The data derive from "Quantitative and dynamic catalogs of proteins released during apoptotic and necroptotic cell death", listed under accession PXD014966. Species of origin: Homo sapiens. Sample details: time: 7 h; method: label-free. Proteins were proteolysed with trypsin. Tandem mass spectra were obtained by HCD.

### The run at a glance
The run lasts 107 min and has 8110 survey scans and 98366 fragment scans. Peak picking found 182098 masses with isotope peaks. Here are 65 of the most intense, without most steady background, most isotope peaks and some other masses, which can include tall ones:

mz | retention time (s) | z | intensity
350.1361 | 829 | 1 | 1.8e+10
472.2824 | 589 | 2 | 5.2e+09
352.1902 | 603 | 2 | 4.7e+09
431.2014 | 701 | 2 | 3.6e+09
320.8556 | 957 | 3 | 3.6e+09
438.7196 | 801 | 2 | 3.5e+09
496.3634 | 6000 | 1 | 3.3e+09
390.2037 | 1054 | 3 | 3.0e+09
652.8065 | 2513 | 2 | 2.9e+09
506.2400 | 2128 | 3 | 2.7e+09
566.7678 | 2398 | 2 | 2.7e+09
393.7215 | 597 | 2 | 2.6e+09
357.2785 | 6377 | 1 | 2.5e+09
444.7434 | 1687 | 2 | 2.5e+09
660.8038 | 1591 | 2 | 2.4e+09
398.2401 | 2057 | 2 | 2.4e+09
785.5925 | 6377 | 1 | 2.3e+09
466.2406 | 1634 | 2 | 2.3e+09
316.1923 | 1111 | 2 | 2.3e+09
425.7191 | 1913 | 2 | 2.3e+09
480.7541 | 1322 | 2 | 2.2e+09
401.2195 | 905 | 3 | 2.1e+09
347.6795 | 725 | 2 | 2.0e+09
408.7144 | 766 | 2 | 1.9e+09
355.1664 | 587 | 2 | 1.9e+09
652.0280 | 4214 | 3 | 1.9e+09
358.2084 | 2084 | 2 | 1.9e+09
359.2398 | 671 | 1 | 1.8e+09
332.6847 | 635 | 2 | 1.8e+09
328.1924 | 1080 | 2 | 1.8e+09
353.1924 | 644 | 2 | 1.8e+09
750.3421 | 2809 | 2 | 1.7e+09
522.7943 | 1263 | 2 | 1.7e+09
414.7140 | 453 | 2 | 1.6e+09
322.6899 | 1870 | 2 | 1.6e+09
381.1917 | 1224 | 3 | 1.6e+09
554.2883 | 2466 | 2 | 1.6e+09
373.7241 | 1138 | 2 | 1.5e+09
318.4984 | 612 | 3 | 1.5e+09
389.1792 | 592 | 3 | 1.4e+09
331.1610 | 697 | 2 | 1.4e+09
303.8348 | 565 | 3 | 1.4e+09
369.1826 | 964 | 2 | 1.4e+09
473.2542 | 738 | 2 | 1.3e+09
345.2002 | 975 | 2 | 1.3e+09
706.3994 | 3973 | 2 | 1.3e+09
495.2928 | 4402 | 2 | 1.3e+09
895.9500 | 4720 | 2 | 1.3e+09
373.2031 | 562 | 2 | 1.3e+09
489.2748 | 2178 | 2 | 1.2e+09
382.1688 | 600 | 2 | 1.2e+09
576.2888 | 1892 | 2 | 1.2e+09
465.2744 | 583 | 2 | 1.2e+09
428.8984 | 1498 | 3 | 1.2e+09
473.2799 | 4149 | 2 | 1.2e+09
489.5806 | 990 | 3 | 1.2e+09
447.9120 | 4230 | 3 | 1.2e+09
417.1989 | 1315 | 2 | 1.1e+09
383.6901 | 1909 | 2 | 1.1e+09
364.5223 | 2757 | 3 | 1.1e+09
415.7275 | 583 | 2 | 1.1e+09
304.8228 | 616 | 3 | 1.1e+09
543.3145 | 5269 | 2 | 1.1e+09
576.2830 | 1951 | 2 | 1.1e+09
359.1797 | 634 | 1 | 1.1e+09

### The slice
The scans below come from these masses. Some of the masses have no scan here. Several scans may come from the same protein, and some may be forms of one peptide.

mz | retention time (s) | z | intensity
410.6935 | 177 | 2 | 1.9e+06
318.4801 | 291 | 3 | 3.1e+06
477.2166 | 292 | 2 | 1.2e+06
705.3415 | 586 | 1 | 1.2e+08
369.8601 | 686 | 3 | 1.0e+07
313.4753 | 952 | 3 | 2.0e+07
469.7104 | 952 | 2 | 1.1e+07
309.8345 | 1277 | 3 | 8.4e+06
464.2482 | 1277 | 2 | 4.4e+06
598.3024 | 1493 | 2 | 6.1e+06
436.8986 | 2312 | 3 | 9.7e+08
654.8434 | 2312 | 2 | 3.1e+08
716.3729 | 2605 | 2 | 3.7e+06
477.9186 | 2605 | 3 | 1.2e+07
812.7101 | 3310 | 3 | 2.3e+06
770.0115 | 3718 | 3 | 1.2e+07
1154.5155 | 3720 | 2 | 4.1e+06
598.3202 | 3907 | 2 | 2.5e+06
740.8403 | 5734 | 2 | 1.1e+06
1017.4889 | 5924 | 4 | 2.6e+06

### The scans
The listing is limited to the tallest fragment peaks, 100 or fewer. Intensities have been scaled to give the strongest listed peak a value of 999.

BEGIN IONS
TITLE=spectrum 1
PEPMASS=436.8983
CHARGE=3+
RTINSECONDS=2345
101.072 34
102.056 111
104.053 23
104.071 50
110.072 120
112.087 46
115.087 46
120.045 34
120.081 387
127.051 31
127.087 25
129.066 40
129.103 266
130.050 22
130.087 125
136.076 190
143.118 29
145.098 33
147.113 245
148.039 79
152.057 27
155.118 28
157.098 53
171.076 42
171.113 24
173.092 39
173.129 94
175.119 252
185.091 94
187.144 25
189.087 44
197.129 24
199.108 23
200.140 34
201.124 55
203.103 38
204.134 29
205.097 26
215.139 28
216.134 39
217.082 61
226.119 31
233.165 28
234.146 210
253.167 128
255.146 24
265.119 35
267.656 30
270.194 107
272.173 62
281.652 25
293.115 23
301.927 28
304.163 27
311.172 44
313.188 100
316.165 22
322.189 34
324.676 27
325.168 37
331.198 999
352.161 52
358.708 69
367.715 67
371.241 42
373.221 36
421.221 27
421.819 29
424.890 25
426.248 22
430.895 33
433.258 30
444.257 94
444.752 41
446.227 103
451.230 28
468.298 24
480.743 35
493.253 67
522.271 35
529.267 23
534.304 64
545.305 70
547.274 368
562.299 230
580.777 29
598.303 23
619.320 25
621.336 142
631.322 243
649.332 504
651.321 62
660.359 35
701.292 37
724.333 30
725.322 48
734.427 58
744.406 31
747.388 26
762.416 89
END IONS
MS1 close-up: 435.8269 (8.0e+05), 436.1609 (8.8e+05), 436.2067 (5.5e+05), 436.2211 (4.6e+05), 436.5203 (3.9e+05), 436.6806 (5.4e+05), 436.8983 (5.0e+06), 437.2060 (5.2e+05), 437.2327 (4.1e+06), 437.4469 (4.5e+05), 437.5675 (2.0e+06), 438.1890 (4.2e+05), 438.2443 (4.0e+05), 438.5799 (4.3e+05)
Interpretation: IRYESLTDPSK (firm, 99%)
Protein: Heat shock protein HSP 90-beta (HSP90AB1, P08238) (or a close relative)
Peak assignments:
102.056: immonium E
112.087: immonium R-NH3
127.087: b2-NH3++
129.103: y1-H2O
130.087: y1-NH3
136.076: immonium Y
147.113: y1
157.098: y3-H2O++
173.129: internal-SL-CO
185.091: internal-PS
187.144: internal-LT-CO
189.087: internal-ES-CO
197.129: internal-LT-H2O
201.124: internal-SL
215.139: internal-LT
216.134: y2-H2O
217.082: internal-ES
234.146: y2
253.167: b2-NH3
265.119: internal-YE-CO
270.194: b2
281.652: b4++
293.115: internal-YE
313.188: y3-H2O
316.165: b5-H2O++
325.168: b5++
331.198: y3
430.895: parent-H2O+++
433.258: b3
446.227: y4
480.743: b8-H2O++
529.267: y5-H2O
534.304: a4
547.274: y5
562.299: b4
598.303: y10++
621.336: a5
631.322: b5-H2O
649.332: b5
660.359: y6
744.406: b6-H2O
747.388: y7
762.416: b6

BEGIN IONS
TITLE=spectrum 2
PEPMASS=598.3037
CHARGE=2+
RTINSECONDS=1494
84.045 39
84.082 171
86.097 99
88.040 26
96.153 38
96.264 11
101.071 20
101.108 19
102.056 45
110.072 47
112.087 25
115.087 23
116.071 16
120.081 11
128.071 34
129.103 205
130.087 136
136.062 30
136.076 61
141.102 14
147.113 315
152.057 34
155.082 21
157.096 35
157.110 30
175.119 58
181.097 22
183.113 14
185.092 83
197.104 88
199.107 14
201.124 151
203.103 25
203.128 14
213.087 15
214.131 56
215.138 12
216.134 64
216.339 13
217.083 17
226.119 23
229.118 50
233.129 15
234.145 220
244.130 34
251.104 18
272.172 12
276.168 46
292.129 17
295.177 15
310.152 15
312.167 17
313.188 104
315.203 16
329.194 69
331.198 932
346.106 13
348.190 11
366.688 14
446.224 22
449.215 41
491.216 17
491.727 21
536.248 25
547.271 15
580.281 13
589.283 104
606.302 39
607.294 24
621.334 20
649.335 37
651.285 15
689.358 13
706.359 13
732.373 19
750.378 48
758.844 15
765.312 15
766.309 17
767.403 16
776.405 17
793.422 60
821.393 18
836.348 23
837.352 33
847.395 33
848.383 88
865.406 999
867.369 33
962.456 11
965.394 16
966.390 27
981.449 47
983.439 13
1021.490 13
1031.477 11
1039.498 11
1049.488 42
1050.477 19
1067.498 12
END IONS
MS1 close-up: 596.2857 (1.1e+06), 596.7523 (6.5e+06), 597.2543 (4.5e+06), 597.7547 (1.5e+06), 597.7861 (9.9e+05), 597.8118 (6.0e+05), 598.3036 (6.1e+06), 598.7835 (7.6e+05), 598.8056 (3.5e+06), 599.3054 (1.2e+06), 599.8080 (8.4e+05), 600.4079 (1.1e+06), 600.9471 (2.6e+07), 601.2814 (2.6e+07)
Relative to scan 1, the neutral mass is about 113.08 Da lighter. Shared peaks include that scan's y1, y2, y3, y4 and y5. Moved by the same mass: that scan's b4 to 449.215 (b3 here), b5 to 536.248 (b4 here), b6 to 649.335 (b5 here).
Interpretation: RYESLTDPSK (firm, 99%)
Protein: Heat shock protein HSP 90-beta (HSP90AB1, P08238) (or a close relative)
Peak assignments:
84.045: immonium E-H2O
84.082: immonium K-NH3
86.097: immonium L/I
88.040: immonium D
101.108: immonium K
102.056: immonium E
112.087: immonium R-NH3
129.103: y1-H2O
130.087: y1-NH3
136.076: immonium Y
147.113: y1
157.096: internal-PS-CO
183.113: internal-SL-H2O
185.092: internal-PS
201.124: internal-SL
213.087: internal-DP
215.138: internal-LT
216.134: y2-H2O
217.083: internal-ES
234.145: y2
313.188: y3-H2O
331.198: y3
366.688: b6-H2O++
446.224: y4
449.215: b3
536.248: b4
547.271: y5
621.334: a5
649.335: b5
732.373: b6-H2O
750.378: b6
847.395: b7-H2O
848.383: b7-NH3
865.406: b7
962.456: b8
1021.490: y9-H2O
1031.477: b9-H2O
1039.498: y9
1049.488: b9

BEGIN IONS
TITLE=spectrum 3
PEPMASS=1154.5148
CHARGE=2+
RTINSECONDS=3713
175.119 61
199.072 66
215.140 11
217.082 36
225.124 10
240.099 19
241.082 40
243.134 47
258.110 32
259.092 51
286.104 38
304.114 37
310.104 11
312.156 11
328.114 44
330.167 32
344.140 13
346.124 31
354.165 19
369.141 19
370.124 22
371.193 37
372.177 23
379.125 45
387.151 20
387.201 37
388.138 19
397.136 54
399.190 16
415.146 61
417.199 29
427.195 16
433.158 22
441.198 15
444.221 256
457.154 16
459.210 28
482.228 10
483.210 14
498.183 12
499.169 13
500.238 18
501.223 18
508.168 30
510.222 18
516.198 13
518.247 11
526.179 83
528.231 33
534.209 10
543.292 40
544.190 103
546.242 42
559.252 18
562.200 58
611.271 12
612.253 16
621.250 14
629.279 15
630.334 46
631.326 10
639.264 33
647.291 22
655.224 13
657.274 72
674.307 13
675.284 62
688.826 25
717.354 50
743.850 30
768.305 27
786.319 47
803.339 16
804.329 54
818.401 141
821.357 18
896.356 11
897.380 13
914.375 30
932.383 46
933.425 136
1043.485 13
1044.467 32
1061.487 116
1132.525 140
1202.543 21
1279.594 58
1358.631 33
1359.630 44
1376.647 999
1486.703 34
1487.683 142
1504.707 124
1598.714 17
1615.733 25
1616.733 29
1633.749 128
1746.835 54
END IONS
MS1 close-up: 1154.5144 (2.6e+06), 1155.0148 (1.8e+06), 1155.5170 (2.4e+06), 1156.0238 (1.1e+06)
Interpretation: EESSELEQPFAQDTSSVGPDR (firm, 99%)
Protein: Scaffold attachment factor B1 (SAFB, Q15424) (or a close relative)
Peak assignments:
175.119: y1
199.072: internal-ES-H2O
215.140: internal-EL-CO
217.082: internal-ES
225.124: internal-EL-H2O
240.099: internal-EQ-H2O
241.082: b2-H2O
243.134: internal-EL
258.110: internal-EQ
259.092: b2
286.104: internal-ESS-H2O
304.114: internal-ESS
312.156: internal-SEL-H2O
328.114: b3-H2O
330.167: internal-SEL
346.124: b3
354.165: internal-ELE-H2O
371.193: internal-LEQ
372.177: internal-ELE
387.201: y3
415.146: b4-H2O
417.199: internal-SSEL
427.195: y4-NH3
433.158: b4
444.221: y4
459.210: internal-SELE
500.238: internal-ELEQ
534.209: a5
543.292: y5
544.190: b5-H2O
559.252: internal-PFAQD
562.200: b5
647.291: a6
657.274: b6-H2O
675.284: b6
688.826: y13++
717.354: y7
743.850: y14-H2O++
786.319: b7-H2O
804.329: b7
818.401: y8
914.375: b8-H2O
932.383: b8
933.425: y9
1043.485: y10-H2O
1044.467: y10-NH3
1061.487: y10
1132.525: y11
1279.594: y12
1358.631: y13-H2O
1359.630: y13-NH3
1376.647: y13
1486.703: y14-H2O
1487.683: y14-NH3
1504.707: y14
1615.733: y15-H2O
1616.733: y15-NH3
1633.749: y15
1746.835: y16

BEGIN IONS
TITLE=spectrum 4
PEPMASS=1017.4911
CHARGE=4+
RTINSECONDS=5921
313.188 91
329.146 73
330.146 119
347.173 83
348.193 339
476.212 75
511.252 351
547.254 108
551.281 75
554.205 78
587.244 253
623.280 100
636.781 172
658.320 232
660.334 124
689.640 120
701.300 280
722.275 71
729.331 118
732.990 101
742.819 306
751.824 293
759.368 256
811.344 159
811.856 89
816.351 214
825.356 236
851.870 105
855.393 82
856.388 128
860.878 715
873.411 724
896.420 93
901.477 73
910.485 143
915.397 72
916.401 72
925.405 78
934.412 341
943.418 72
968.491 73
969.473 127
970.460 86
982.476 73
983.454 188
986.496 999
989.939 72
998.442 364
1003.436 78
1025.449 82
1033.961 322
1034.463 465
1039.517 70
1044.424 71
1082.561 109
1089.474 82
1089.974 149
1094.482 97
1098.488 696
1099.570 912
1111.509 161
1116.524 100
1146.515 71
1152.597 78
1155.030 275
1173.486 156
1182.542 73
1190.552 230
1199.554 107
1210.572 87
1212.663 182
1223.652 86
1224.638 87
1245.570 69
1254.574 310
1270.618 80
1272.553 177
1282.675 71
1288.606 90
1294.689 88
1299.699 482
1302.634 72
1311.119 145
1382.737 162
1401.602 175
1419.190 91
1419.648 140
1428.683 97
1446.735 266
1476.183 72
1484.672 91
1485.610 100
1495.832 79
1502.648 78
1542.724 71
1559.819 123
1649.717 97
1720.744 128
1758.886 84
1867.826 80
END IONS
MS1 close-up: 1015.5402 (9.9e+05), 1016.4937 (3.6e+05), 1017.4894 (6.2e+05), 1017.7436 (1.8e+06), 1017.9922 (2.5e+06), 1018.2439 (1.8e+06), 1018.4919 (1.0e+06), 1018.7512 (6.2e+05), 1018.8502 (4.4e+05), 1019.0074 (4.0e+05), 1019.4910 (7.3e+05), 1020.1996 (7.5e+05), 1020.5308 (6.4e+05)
Interpretation: PEEVHHGEEEVETFAFQAEIAQLM[Oxidation]SLIINTFYSNK (firm, 99%)
Protein: Heat shock protein HSP 90-beta (HSP90AB1, P08238)
Peak assignments:
313.188: internal-IAQ
329.146: internal-QAE
347.173: internal-AFQ
348.193: y3
476.212: internal-FQAE
511.252: y4
587.244: b10++
623.280: b16+++
636.781: b11++
658.320: y5
689.640: b18+++
701.300: b12++
729.331: b6
742.819: b13-H2O++
751.824: b13++
759.368: y6
816.351: b14-H2O++
825.356: b14++
851.870: b15-H2O++
855.393: y7-H2O
856.388: y7-NH3
860.878: b15++
873.411: y7
915.397: b8
916.401: b8 13C
925.405: b16-H2O++
934.412: b16++
968.491: y8-H2O
969.473: y8-NH3
986.496: y8
989.939: b17-NH3++
998.442: b17++
1025.449: b18-NH3++
1033.961: b18++
1034.463: b18++ 13C
1082.561: y9-NH3
1089.474: b19-H2O++
1089.974: b19-NH3++
1098.488: b19++
1099.570: y9
1146.515: b20-NH3++
1155.030: b20++
1173.486: b10
1190.552: b21++
1212.663: y10
1245.570: b22-H2O++
1254.574: b22++
1272.553: b11
1282.675: y11-NH3
1299.699: y11
1311.119: b23++
1382.737: y12-CH4SO
1401.602: b12
1419.648: b25-NH3++
1446.735: y12
1476.183: b26-NH3++
1484.672: b26++
1502.648: b13
1559.819: y13
1649.717: b14
1720.744: b15
1867.826: b16

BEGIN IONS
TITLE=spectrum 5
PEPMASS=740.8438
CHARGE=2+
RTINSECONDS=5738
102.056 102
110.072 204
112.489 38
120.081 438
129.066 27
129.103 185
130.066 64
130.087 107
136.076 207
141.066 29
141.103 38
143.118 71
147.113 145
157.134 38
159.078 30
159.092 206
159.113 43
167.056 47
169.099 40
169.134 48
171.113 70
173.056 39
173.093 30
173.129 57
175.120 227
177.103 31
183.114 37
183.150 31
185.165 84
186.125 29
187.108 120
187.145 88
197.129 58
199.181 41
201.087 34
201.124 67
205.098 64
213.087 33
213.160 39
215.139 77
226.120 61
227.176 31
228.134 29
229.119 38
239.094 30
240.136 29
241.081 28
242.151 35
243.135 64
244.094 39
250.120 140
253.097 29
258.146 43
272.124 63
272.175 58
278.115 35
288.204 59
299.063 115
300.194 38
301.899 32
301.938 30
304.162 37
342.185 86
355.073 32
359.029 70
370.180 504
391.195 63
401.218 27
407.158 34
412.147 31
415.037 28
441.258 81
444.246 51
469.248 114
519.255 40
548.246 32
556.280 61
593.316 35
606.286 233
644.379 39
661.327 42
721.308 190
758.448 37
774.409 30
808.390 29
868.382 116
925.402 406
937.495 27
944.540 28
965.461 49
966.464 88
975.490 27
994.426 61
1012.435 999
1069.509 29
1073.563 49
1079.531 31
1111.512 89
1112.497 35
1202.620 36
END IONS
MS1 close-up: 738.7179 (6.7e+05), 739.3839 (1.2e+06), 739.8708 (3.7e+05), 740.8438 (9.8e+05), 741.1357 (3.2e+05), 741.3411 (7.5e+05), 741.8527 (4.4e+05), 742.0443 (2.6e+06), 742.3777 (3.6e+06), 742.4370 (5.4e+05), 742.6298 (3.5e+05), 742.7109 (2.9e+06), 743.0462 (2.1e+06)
Interpretation: C[Pyro-carbamidomethyl]LLVSGFDSQSER (fair, 70%)
Protein: Coronin-7 (CORO7, P57737), if the peptide is right
Peak assignments:
102.056: immonium E
120.081: immonium F
159.113: internal-VS-CO
169.099: internal-VS-H2O
175.120: y1
177.103: internal-GF-CO
185.165: internal-LV-CO
187.108: internal-VS
199.181: internal-LL-CO
205.098: internal-GF
213.160: internal-LV
227.176: internal-LL
300.194: internal-LVS
304.162: y2
342.185: a3
370.180: b3
391.195: y3
407.158: internal-SGFD
469.248: b4
519.255: y4
556.280: b5
606.286: y5
721.308: y6
868.382: y7
925.402: y8
994.426: y9-H2O
1012.435: y9
1111.512: y10

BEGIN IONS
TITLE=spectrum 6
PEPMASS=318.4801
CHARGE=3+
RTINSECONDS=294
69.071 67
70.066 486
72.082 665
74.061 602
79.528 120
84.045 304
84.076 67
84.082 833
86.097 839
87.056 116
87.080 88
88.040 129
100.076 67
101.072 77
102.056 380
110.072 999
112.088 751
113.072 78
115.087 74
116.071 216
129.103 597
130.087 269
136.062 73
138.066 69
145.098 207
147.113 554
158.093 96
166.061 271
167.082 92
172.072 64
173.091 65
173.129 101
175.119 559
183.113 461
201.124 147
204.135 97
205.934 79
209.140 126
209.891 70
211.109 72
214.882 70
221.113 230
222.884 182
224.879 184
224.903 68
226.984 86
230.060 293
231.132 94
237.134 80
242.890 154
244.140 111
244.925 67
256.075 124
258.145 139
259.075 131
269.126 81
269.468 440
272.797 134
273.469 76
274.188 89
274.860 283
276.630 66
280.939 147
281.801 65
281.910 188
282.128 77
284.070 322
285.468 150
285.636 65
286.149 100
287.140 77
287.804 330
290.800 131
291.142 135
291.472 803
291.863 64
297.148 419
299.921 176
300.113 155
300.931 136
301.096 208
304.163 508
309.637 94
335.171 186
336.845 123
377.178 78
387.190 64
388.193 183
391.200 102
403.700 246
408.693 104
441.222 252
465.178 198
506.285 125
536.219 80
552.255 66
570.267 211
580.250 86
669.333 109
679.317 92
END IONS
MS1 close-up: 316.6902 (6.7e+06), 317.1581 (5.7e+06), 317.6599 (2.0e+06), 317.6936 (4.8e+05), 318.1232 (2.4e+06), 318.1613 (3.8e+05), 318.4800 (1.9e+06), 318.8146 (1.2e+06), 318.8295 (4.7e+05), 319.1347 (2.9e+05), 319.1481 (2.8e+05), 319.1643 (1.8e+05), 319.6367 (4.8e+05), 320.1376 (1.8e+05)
Interpretation: M[Oxidation]HVEHER (firm, 99%)
Protein: Scaffold attachment factor B1 (SAFB, Q15424)
Peak assignments:
72.082: immonium V
84.045: immonium E-H2O
102.056: immonium E
110.072: immonium H
112.088: immonium R-NH3
158.093: y1-NH3
175.119: y1
221.113: y3++
269.468: y6+++
276.630: y4-H2O++
285.636: y4++
286.149: y2-H2O
287.140: y2-NH3
297.148: parent-CH4SO+++
304.163: y2
335.171: y5++
403.700: y6++
441.222: y3
552.255: y4-H2O
570.267: y4
669.333: y5

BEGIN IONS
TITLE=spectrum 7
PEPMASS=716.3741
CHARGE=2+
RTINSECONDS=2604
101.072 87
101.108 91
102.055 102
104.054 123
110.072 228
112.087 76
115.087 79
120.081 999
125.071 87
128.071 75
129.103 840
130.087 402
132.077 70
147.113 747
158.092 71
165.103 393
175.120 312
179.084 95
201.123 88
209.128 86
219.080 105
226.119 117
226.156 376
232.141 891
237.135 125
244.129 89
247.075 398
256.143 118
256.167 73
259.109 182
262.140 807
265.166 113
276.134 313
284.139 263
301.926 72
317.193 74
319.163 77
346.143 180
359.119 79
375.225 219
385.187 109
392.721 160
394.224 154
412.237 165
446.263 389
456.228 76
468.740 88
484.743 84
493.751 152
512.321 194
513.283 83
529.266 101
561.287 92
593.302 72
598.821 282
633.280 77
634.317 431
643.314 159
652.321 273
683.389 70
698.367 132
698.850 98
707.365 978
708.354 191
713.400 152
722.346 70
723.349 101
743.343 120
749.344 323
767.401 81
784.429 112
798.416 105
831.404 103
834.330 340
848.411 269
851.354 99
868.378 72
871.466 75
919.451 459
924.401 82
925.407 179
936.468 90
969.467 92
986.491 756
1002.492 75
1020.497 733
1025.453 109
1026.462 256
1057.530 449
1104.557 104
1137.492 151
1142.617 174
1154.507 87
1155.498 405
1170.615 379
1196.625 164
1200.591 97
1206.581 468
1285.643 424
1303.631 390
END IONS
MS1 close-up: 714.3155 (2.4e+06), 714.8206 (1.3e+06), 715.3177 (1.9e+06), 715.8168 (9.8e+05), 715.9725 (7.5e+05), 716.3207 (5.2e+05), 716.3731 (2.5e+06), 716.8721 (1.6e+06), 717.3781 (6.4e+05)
Interpretation: RELISNASDALDK (firm, 99%)
Protein: Heat shock protein HSP 90-beta (HSP90AB1, P08238) (or a close relative)
Peak assignments:
101.108: immonium K
102.055: immonium E
112.087: immonium R-NH3
129.103: y1-H2O
130.087: y1-NH3
147.113: y1
244.129: y2-H2O
262.140: y2
375.225: y3
392.721: b7++
446.263: y4
484.743: b9-H2O++
493.751: b9++
512.321: b4
529.266: b10++
561.287: y5
634.317: b12-H2O++
707.365: parent-H2O++
713.400: b6
767.401: b7-NH3
784.429: b7
871.466: b8
969.467: b9-NH3
986.491: b9
1057.530: b10
1142.617: a11
1170.615: b11
1285.643: b12

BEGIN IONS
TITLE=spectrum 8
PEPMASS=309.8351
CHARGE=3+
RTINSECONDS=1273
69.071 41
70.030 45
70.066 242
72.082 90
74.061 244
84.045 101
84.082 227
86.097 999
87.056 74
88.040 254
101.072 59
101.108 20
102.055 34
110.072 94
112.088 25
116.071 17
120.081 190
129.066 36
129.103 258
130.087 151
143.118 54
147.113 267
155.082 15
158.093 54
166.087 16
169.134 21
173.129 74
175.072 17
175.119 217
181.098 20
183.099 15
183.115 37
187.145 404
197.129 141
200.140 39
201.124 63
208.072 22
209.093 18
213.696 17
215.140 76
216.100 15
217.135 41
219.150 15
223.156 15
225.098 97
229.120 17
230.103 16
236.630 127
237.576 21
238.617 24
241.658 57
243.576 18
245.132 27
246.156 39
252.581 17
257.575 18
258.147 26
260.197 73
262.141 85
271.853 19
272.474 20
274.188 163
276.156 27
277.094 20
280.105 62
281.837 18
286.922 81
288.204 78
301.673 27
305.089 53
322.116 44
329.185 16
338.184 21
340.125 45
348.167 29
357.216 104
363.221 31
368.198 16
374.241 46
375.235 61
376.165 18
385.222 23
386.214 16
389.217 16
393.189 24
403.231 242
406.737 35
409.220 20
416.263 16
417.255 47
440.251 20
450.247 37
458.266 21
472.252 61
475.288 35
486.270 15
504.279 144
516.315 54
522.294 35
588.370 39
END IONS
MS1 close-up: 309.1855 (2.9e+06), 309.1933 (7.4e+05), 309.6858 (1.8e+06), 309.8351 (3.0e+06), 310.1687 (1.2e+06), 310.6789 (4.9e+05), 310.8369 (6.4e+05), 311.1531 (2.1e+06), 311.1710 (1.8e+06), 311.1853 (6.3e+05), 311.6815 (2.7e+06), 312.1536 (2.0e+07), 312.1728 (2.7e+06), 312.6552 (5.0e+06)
Interpretation: DSHITNLK (firm, 99%)
Protein: Coronin-7 (CORO7, P57737)
Peak assignments:
74.061: y1++
84.082: immonium K-NH3
86.097: immonium L/I
87.056: immonium N
88.040: a1
101.108: immonium K
110.072: immonium H
129.103: y1-H2O
130.087: y1-NH3
147.113: y1
175.072: a2
260.197: y2
322.116: b3-H2O
329.185: internal-ITN
338.184: internal-SHI
340.125: b3
357.216: y3-NH3
363.221: y6++
374.241: y3
406.737: y7++
458.266: y4-NH3
475.288: y4
588.370: y5

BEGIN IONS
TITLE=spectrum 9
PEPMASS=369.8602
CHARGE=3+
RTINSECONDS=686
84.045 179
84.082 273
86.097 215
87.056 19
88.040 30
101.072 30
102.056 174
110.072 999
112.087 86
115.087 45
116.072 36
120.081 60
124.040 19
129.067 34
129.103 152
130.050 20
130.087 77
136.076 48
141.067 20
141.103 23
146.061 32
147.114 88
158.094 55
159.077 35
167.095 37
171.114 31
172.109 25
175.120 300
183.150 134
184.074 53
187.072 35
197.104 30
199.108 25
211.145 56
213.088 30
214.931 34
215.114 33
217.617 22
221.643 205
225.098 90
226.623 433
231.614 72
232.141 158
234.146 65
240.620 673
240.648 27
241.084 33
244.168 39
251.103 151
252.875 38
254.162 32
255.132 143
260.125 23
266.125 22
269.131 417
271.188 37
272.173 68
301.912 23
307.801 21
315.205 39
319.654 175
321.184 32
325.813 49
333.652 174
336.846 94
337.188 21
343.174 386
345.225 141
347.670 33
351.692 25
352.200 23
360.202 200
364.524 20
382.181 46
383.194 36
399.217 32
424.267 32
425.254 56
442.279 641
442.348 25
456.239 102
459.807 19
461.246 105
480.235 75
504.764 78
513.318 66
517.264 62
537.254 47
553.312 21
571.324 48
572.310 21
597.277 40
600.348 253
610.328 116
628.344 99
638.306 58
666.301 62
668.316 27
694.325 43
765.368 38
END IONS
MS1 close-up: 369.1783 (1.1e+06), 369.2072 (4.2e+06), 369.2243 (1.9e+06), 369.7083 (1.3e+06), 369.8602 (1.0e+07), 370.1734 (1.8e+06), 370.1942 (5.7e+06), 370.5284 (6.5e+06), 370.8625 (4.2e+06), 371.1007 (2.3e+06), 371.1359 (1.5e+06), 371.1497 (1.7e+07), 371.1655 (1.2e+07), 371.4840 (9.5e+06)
Interpretation: RADHGEPIGR (firm, 99%)
Protein: Heat shock protein HSP 90-beta (HSP90AB1, P08238)
Peak assignments:
84.045: immonium E-H2O
86.097: immonium L/I
88.040: immonium D
102.056: immonium E
110.072: immonium H
112.087: immonium R-NH3
158.094: y1-NH3
159.077: internal-AD-CO
171.114: internal-IG
175.120: y1
183.150: internal-PI-CO
187.072: internal-AD
211.145: internal-PI
215.114: y2-NH3
221.643: y4++
231.614: b4-H2O++
232.141: y2
240.620: b4++
260.125: b5-H2O++
269.131: b5++
333.652: b6++
343.174: b3
345.225: y3
382.181: b7++
424.267: y4-H2O
425.254: y4-NH3
442.279: y4
480.235: b4
537.254: b5
553.312: y5-H2O
571.324: y5
610.328: y6-H2O
628.344: y6
638.306: a6
666.301: b6

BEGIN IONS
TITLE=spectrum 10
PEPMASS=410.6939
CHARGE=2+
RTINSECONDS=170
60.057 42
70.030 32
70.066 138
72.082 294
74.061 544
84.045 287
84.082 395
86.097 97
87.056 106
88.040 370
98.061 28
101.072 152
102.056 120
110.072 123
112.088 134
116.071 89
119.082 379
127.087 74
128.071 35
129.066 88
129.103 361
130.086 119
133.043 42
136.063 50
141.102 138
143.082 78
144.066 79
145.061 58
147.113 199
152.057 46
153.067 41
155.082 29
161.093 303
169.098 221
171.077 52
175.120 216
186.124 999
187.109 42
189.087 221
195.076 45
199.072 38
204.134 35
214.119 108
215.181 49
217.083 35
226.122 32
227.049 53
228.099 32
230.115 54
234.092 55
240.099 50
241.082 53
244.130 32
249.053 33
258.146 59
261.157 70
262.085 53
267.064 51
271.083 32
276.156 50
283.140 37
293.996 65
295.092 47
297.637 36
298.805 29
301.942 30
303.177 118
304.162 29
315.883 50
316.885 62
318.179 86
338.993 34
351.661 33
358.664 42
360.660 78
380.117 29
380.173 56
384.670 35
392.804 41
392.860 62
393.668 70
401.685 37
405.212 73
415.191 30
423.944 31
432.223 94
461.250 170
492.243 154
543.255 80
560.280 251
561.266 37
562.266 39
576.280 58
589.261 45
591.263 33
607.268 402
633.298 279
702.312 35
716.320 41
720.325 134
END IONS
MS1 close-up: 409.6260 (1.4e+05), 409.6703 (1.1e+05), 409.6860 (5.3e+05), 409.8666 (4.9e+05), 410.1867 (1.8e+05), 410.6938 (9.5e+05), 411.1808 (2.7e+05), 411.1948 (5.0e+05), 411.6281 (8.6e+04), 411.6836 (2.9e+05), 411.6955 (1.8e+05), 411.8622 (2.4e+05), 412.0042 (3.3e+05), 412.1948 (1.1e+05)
Interpretation: NVDSSGNK (firm, 99%)
Protein: Scaffold attachment factor B1 (SAFB, Q15424)
Peak assignments:
72.082: immonium V
84.082: immonium K-NH3
87.056: a1
88.040: immonium D
129.103: y1-H2O
130.086: y1-NH3
147.113: y1
186.124: a2
214.119: b2
244.130: y2-NH3
261.157: y2
318.179: y3
405.212: y4
492.243: y5
589.261: y6-H2O
607.268: y6

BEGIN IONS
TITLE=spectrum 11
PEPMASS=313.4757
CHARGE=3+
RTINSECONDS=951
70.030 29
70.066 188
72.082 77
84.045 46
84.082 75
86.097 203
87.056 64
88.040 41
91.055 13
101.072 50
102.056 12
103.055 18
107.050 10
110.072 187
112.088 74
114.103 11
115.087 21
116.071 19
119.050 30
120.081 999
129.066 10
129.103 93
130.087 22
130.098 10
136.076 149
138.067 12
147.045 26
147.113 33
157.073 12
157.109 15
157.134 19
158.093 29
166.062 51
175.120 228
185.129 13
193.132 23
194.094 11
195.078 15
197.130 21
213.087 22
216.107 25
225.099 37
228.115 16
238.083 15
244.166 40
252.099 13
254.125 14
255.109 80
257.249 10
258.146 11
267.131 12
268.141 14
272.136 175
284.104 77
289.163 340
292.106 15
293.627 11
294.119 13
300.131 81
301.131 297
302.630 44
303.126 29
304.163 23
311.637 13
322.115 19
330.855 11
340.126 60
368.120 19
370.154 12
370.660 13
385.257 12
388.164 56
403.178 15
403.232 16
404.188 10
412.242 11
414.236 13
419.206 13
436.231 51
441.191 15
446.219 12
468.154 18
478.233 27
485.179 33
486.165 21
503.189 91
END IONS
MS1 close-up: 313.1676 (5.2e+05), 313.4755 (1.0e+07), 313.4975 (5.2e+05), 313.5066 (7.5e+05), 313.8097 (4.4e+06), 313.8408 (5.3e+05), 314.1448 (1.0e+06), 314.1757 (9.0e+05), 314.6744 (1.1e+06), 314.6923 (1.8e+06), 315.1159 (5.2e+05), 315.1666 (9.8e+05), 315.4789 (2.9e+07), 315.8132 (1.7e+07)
Interpretation: YHSDFNR (firm, 99%)
Protein: Scaffold attachment factor B1 (SAFB, Q15424)
Peak assignments:
87.056: immonium N
88.040: immonium D
110.072: immonium H
112.088: immonium R-NH3
120.081: immonium F
136.076: immonium Y
157.109: y1-H2O
158.093: y1-NH3
175.120: y1
225.099: internal-HS
252.099: b4++
267.131: y4-H2O++
272.136: y2-NH3
289.163: y2
301.131: b2
322.115: internal-HSD-H2O
340.126: internal-HSD
370.154: b3-H2O
388.164: b3
419.206: y3-NH3
436.231: y3
485.179: b4-H2O
503.189: b4

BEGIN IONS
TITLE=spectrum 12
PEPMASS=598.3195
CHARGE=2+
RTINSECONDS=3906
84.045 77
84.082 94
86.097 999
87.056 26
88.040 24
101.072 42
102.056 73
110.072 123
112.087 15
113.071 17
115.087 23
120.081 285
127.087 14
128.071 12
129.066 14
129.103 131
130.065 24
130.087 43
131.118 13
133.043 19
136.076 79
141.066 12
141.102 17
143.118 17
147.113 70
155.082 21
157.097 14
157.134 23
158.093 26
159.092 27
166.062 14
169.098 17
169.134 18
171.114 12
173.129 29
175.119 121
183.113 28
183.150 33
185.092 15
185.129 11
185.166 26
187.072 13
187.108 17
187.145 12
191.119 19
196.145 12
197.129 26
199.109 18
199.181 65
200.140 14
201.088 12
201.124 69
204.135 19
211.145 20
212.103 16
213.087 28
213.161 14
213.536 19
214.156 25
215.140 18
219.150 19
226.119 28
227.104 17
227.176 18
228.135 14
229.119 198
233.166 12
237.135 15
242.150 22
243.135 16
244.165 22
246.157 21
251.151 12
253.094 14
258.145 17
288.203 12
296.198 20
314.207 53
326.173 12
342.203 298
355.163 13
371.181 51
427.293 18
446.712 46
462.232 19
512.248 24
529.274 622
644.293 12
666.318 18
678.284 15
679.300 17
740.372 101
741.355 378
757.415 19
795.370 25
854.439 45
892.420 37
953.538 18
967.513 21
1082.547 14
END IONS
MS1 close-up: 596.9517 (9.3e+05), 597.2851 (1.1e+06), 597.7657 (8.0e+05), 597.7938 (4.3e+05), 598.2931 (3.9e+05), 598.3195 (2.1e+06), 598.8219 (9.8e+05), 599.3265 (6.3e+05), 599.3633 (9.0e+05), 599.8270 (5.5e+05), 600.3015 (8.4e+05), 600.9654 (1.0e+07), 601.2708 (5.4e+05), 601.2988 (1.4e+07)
Interpretation: IDIIPN[Deamidated]PQER (firm, 99%)
Protein: Heat shock protein HSP 90-beta (HSP90AB1, P08238) (or a close relative)
Peak assignments:
84.045: immonium E-H2O
86.097: immonium L/I
88.040: immonium D
101.072: immonium Q
102.056: immonium E
112.087: immonium R-NH3
158.093: y1-NH3
175.119: y1
183.150: internal-IP-CO
185.092: internal-PN[Deamidated]-CO
199.181: internal-II-CO
201.124: a2
211.145: internal-IP
213.087: internal-PN[Deamidated]
226.119: internal-PQ
227.176: internal-II
229.119: b2
314.207: a3
326.173: internal-IPN[Deamidated]
342.203: b3
355.163: internal-PQE
371.181: y6++
512.248: y4-NH3
529.274: y4
741.355: y6
854.439: y7
1082.547: y9

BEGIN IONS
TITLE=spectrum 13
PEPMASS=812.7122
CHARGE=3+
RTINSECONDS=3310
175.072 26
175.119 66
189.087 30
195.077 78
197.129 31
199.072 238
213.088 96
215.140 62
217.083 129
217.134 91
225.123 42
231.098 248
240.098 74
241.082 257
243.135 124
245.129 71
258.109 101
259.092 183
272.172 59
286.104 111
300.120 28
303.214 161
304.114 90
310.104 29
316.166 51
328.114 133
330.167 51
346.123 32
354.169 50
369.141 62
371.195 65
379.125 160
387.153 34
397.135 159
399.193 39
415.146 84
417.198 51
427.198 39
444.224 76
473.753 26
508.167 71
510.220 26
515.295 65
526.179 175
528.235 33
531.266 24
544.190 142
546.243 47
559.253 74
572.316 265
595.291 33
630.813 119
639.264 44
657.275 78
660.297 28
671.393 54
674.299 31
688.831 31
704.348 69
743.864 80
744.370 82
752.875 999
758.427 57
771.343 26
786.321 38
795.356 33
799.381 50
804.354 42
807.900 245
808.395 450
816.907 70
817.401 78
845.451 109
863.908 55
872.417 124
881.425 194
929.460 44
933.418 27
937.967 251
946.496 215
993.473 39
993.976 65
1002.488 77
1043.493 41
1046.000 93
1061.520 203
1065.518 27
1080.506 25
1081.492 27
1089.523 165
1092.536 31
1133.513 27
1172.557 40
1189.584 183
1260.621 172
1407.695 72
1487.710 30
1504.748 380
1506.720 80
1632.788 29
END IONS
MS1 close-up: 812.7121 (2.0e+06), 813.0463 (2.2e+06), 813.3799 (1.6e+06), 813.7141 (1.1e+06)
Relative to scan 3, the neutral mass is about 128.10 Da heavier. Recurring here: that scan's b2 and b3. Moved by the same mass: that scan's y1 to 303.214 (y2 here), y3 to 515.295 (y4 here), y4 to 572.316 (y5 here), y5 to 671.393 (y6 here), y7 to 845.451 (y8 here).
Interpretation: EESSELEQPFAQDTSSVGPDRK (firm, 99%)
Protein: Scaffold attachment factor B1 (SAFB, Q15424) (or a close relative)
Peak assignments:
175.072: internal-SS
189.087: internal-TS
199.072: internal-ES-H2O
213.088: internal-PD
215.140: internal-EL-CO
217.083: internal-ES
217.134: internal-PF-CO
225.123: internal-EL-H2O
231.098: a2
240.098: internal-EQ-H2O
241.082: b2-H2O
243.135: internal-EL
245.129: internal-PF
258.109: internal-EQ
259.092: b2
286.104: internal-ESS-H2O
303.214: y2
304.114: internal-ESS
316.166: internal-PFA
328.114: b3-H2O
330.167: internal-SEL
346.123: b3
371.195: y7-NH3++
415.146: b4-H2O
417.198: internal-SSEL
444.224: internal-QPFA
473.753: y9++
515.295: y4
531.266: y10++
544.190: b5-H2O
559.253: internal-PFAQD
572.316: y5
595.291: y11++
630.813: y12++
657.275: b6-H2O
660.297: internal-PFAQDT
671.393: y6
704.348: y13++
743.864: y14-H2O++
744.370: y14-NH3++
752.875: y14++
758.427: y7
786.321: b7-H2O
807.900: y15-H2O++
808.395: y15-NH3++
816.907: y15++
817.401: y15++ 13C
845.451: y8
872.417: y16-H2O++
881.425: y16++
929.460: y9-NH3
937.967: y17++
946.496: y9
993.473: y18-H2O++
993.976: y18-NH3++
1002.488: y18++
1046.000: y19++
1061.520: y10
1080.506: y20-H2O++
1089.523: y20++
1172.557: y11-NH3
1189.584: y11
1260.621: y12
1407.695: y13
1487.710: y14-NH3
1504.748: y14
1632.788: y15

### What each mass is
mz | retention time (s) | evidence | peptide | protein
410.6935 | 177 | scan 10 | NVDSSGNK | SAFB
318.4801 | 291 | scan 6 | M[Oxidation]HVEHER | SAFB
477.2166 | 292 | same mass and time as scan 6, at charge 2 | M[Oxidation]HVEHER | SAFB
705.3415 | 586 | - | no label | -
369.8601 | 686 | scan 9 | RADHGEPIGR | HSP90AB1
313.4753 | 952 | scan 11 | YHSDFNR | SAFB
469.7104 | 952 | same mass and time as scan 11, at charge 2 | YHSDFNR | SAFB
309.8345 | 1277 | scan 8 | DSHITNLK | CORO7
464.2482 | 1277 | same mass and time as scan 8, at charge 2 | DSHITNLK | CORO7
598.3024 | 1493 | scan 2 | RYESLTDPSK | HSP90AB1 (or a close relative)
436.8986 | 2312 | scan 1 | IRYESLTDPSK | HSP90AB1 (or a close relative)
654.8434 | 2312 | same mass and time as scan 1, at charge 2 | IRYESLTDPSK | HSP90AB1 (or a close relative)
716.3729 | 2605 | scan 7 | RELISNASDALDK | HSP90AB1 (or a close relative)
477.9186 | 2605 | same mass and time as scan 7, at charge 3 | RELISNASDALDK | HSP90AB1 (or a close relative)
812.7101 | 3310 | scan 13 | EESSELEQPFAQDTSSVGPDRK | SAFB (or a close relative)
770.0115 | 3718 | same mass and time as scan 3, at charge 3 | EESSELEQPFAQDTSSVGPDR | SAFB (or a close relative)
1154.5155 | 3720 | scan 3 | EESSELEQPFAQDTSSVGPDR | SAFB (or a close relative)
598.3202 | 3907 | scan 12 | IDIIPN[Deamidated]PQER | HSP90AB1 (or a close relative)
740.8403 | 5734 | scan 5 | C[Pyro-carbamidomethyl]LLVSGFDSQSER (uncertain) | CORO7, if the peptide is right
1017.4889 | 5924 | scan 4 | PEEVHHGEEEVETFAFQAEIAQLM[Oxidation]SLIINTFYSNK | HSP90AB1

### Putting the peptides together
- Scans 1, 2, 4, 7, 9 and 12: 6 peptides of Heat shock protein HSP 90-beta (HSP90AB1, P08238). These scans cover residues 2-36, 41-64, 73-82 and 168-177 of its 724 residues. 4 of the peptides could also come from a close relative.
- Scans 3, 6, 10, 11 and 13: 5 peptides of Scaffold attachment factor B1 (SAFB, Q15424). These scans cover residues 47-54, 232-253, 674-680 and 736-742 of its 915 residues. 2 of the peptides could also come from a close relative.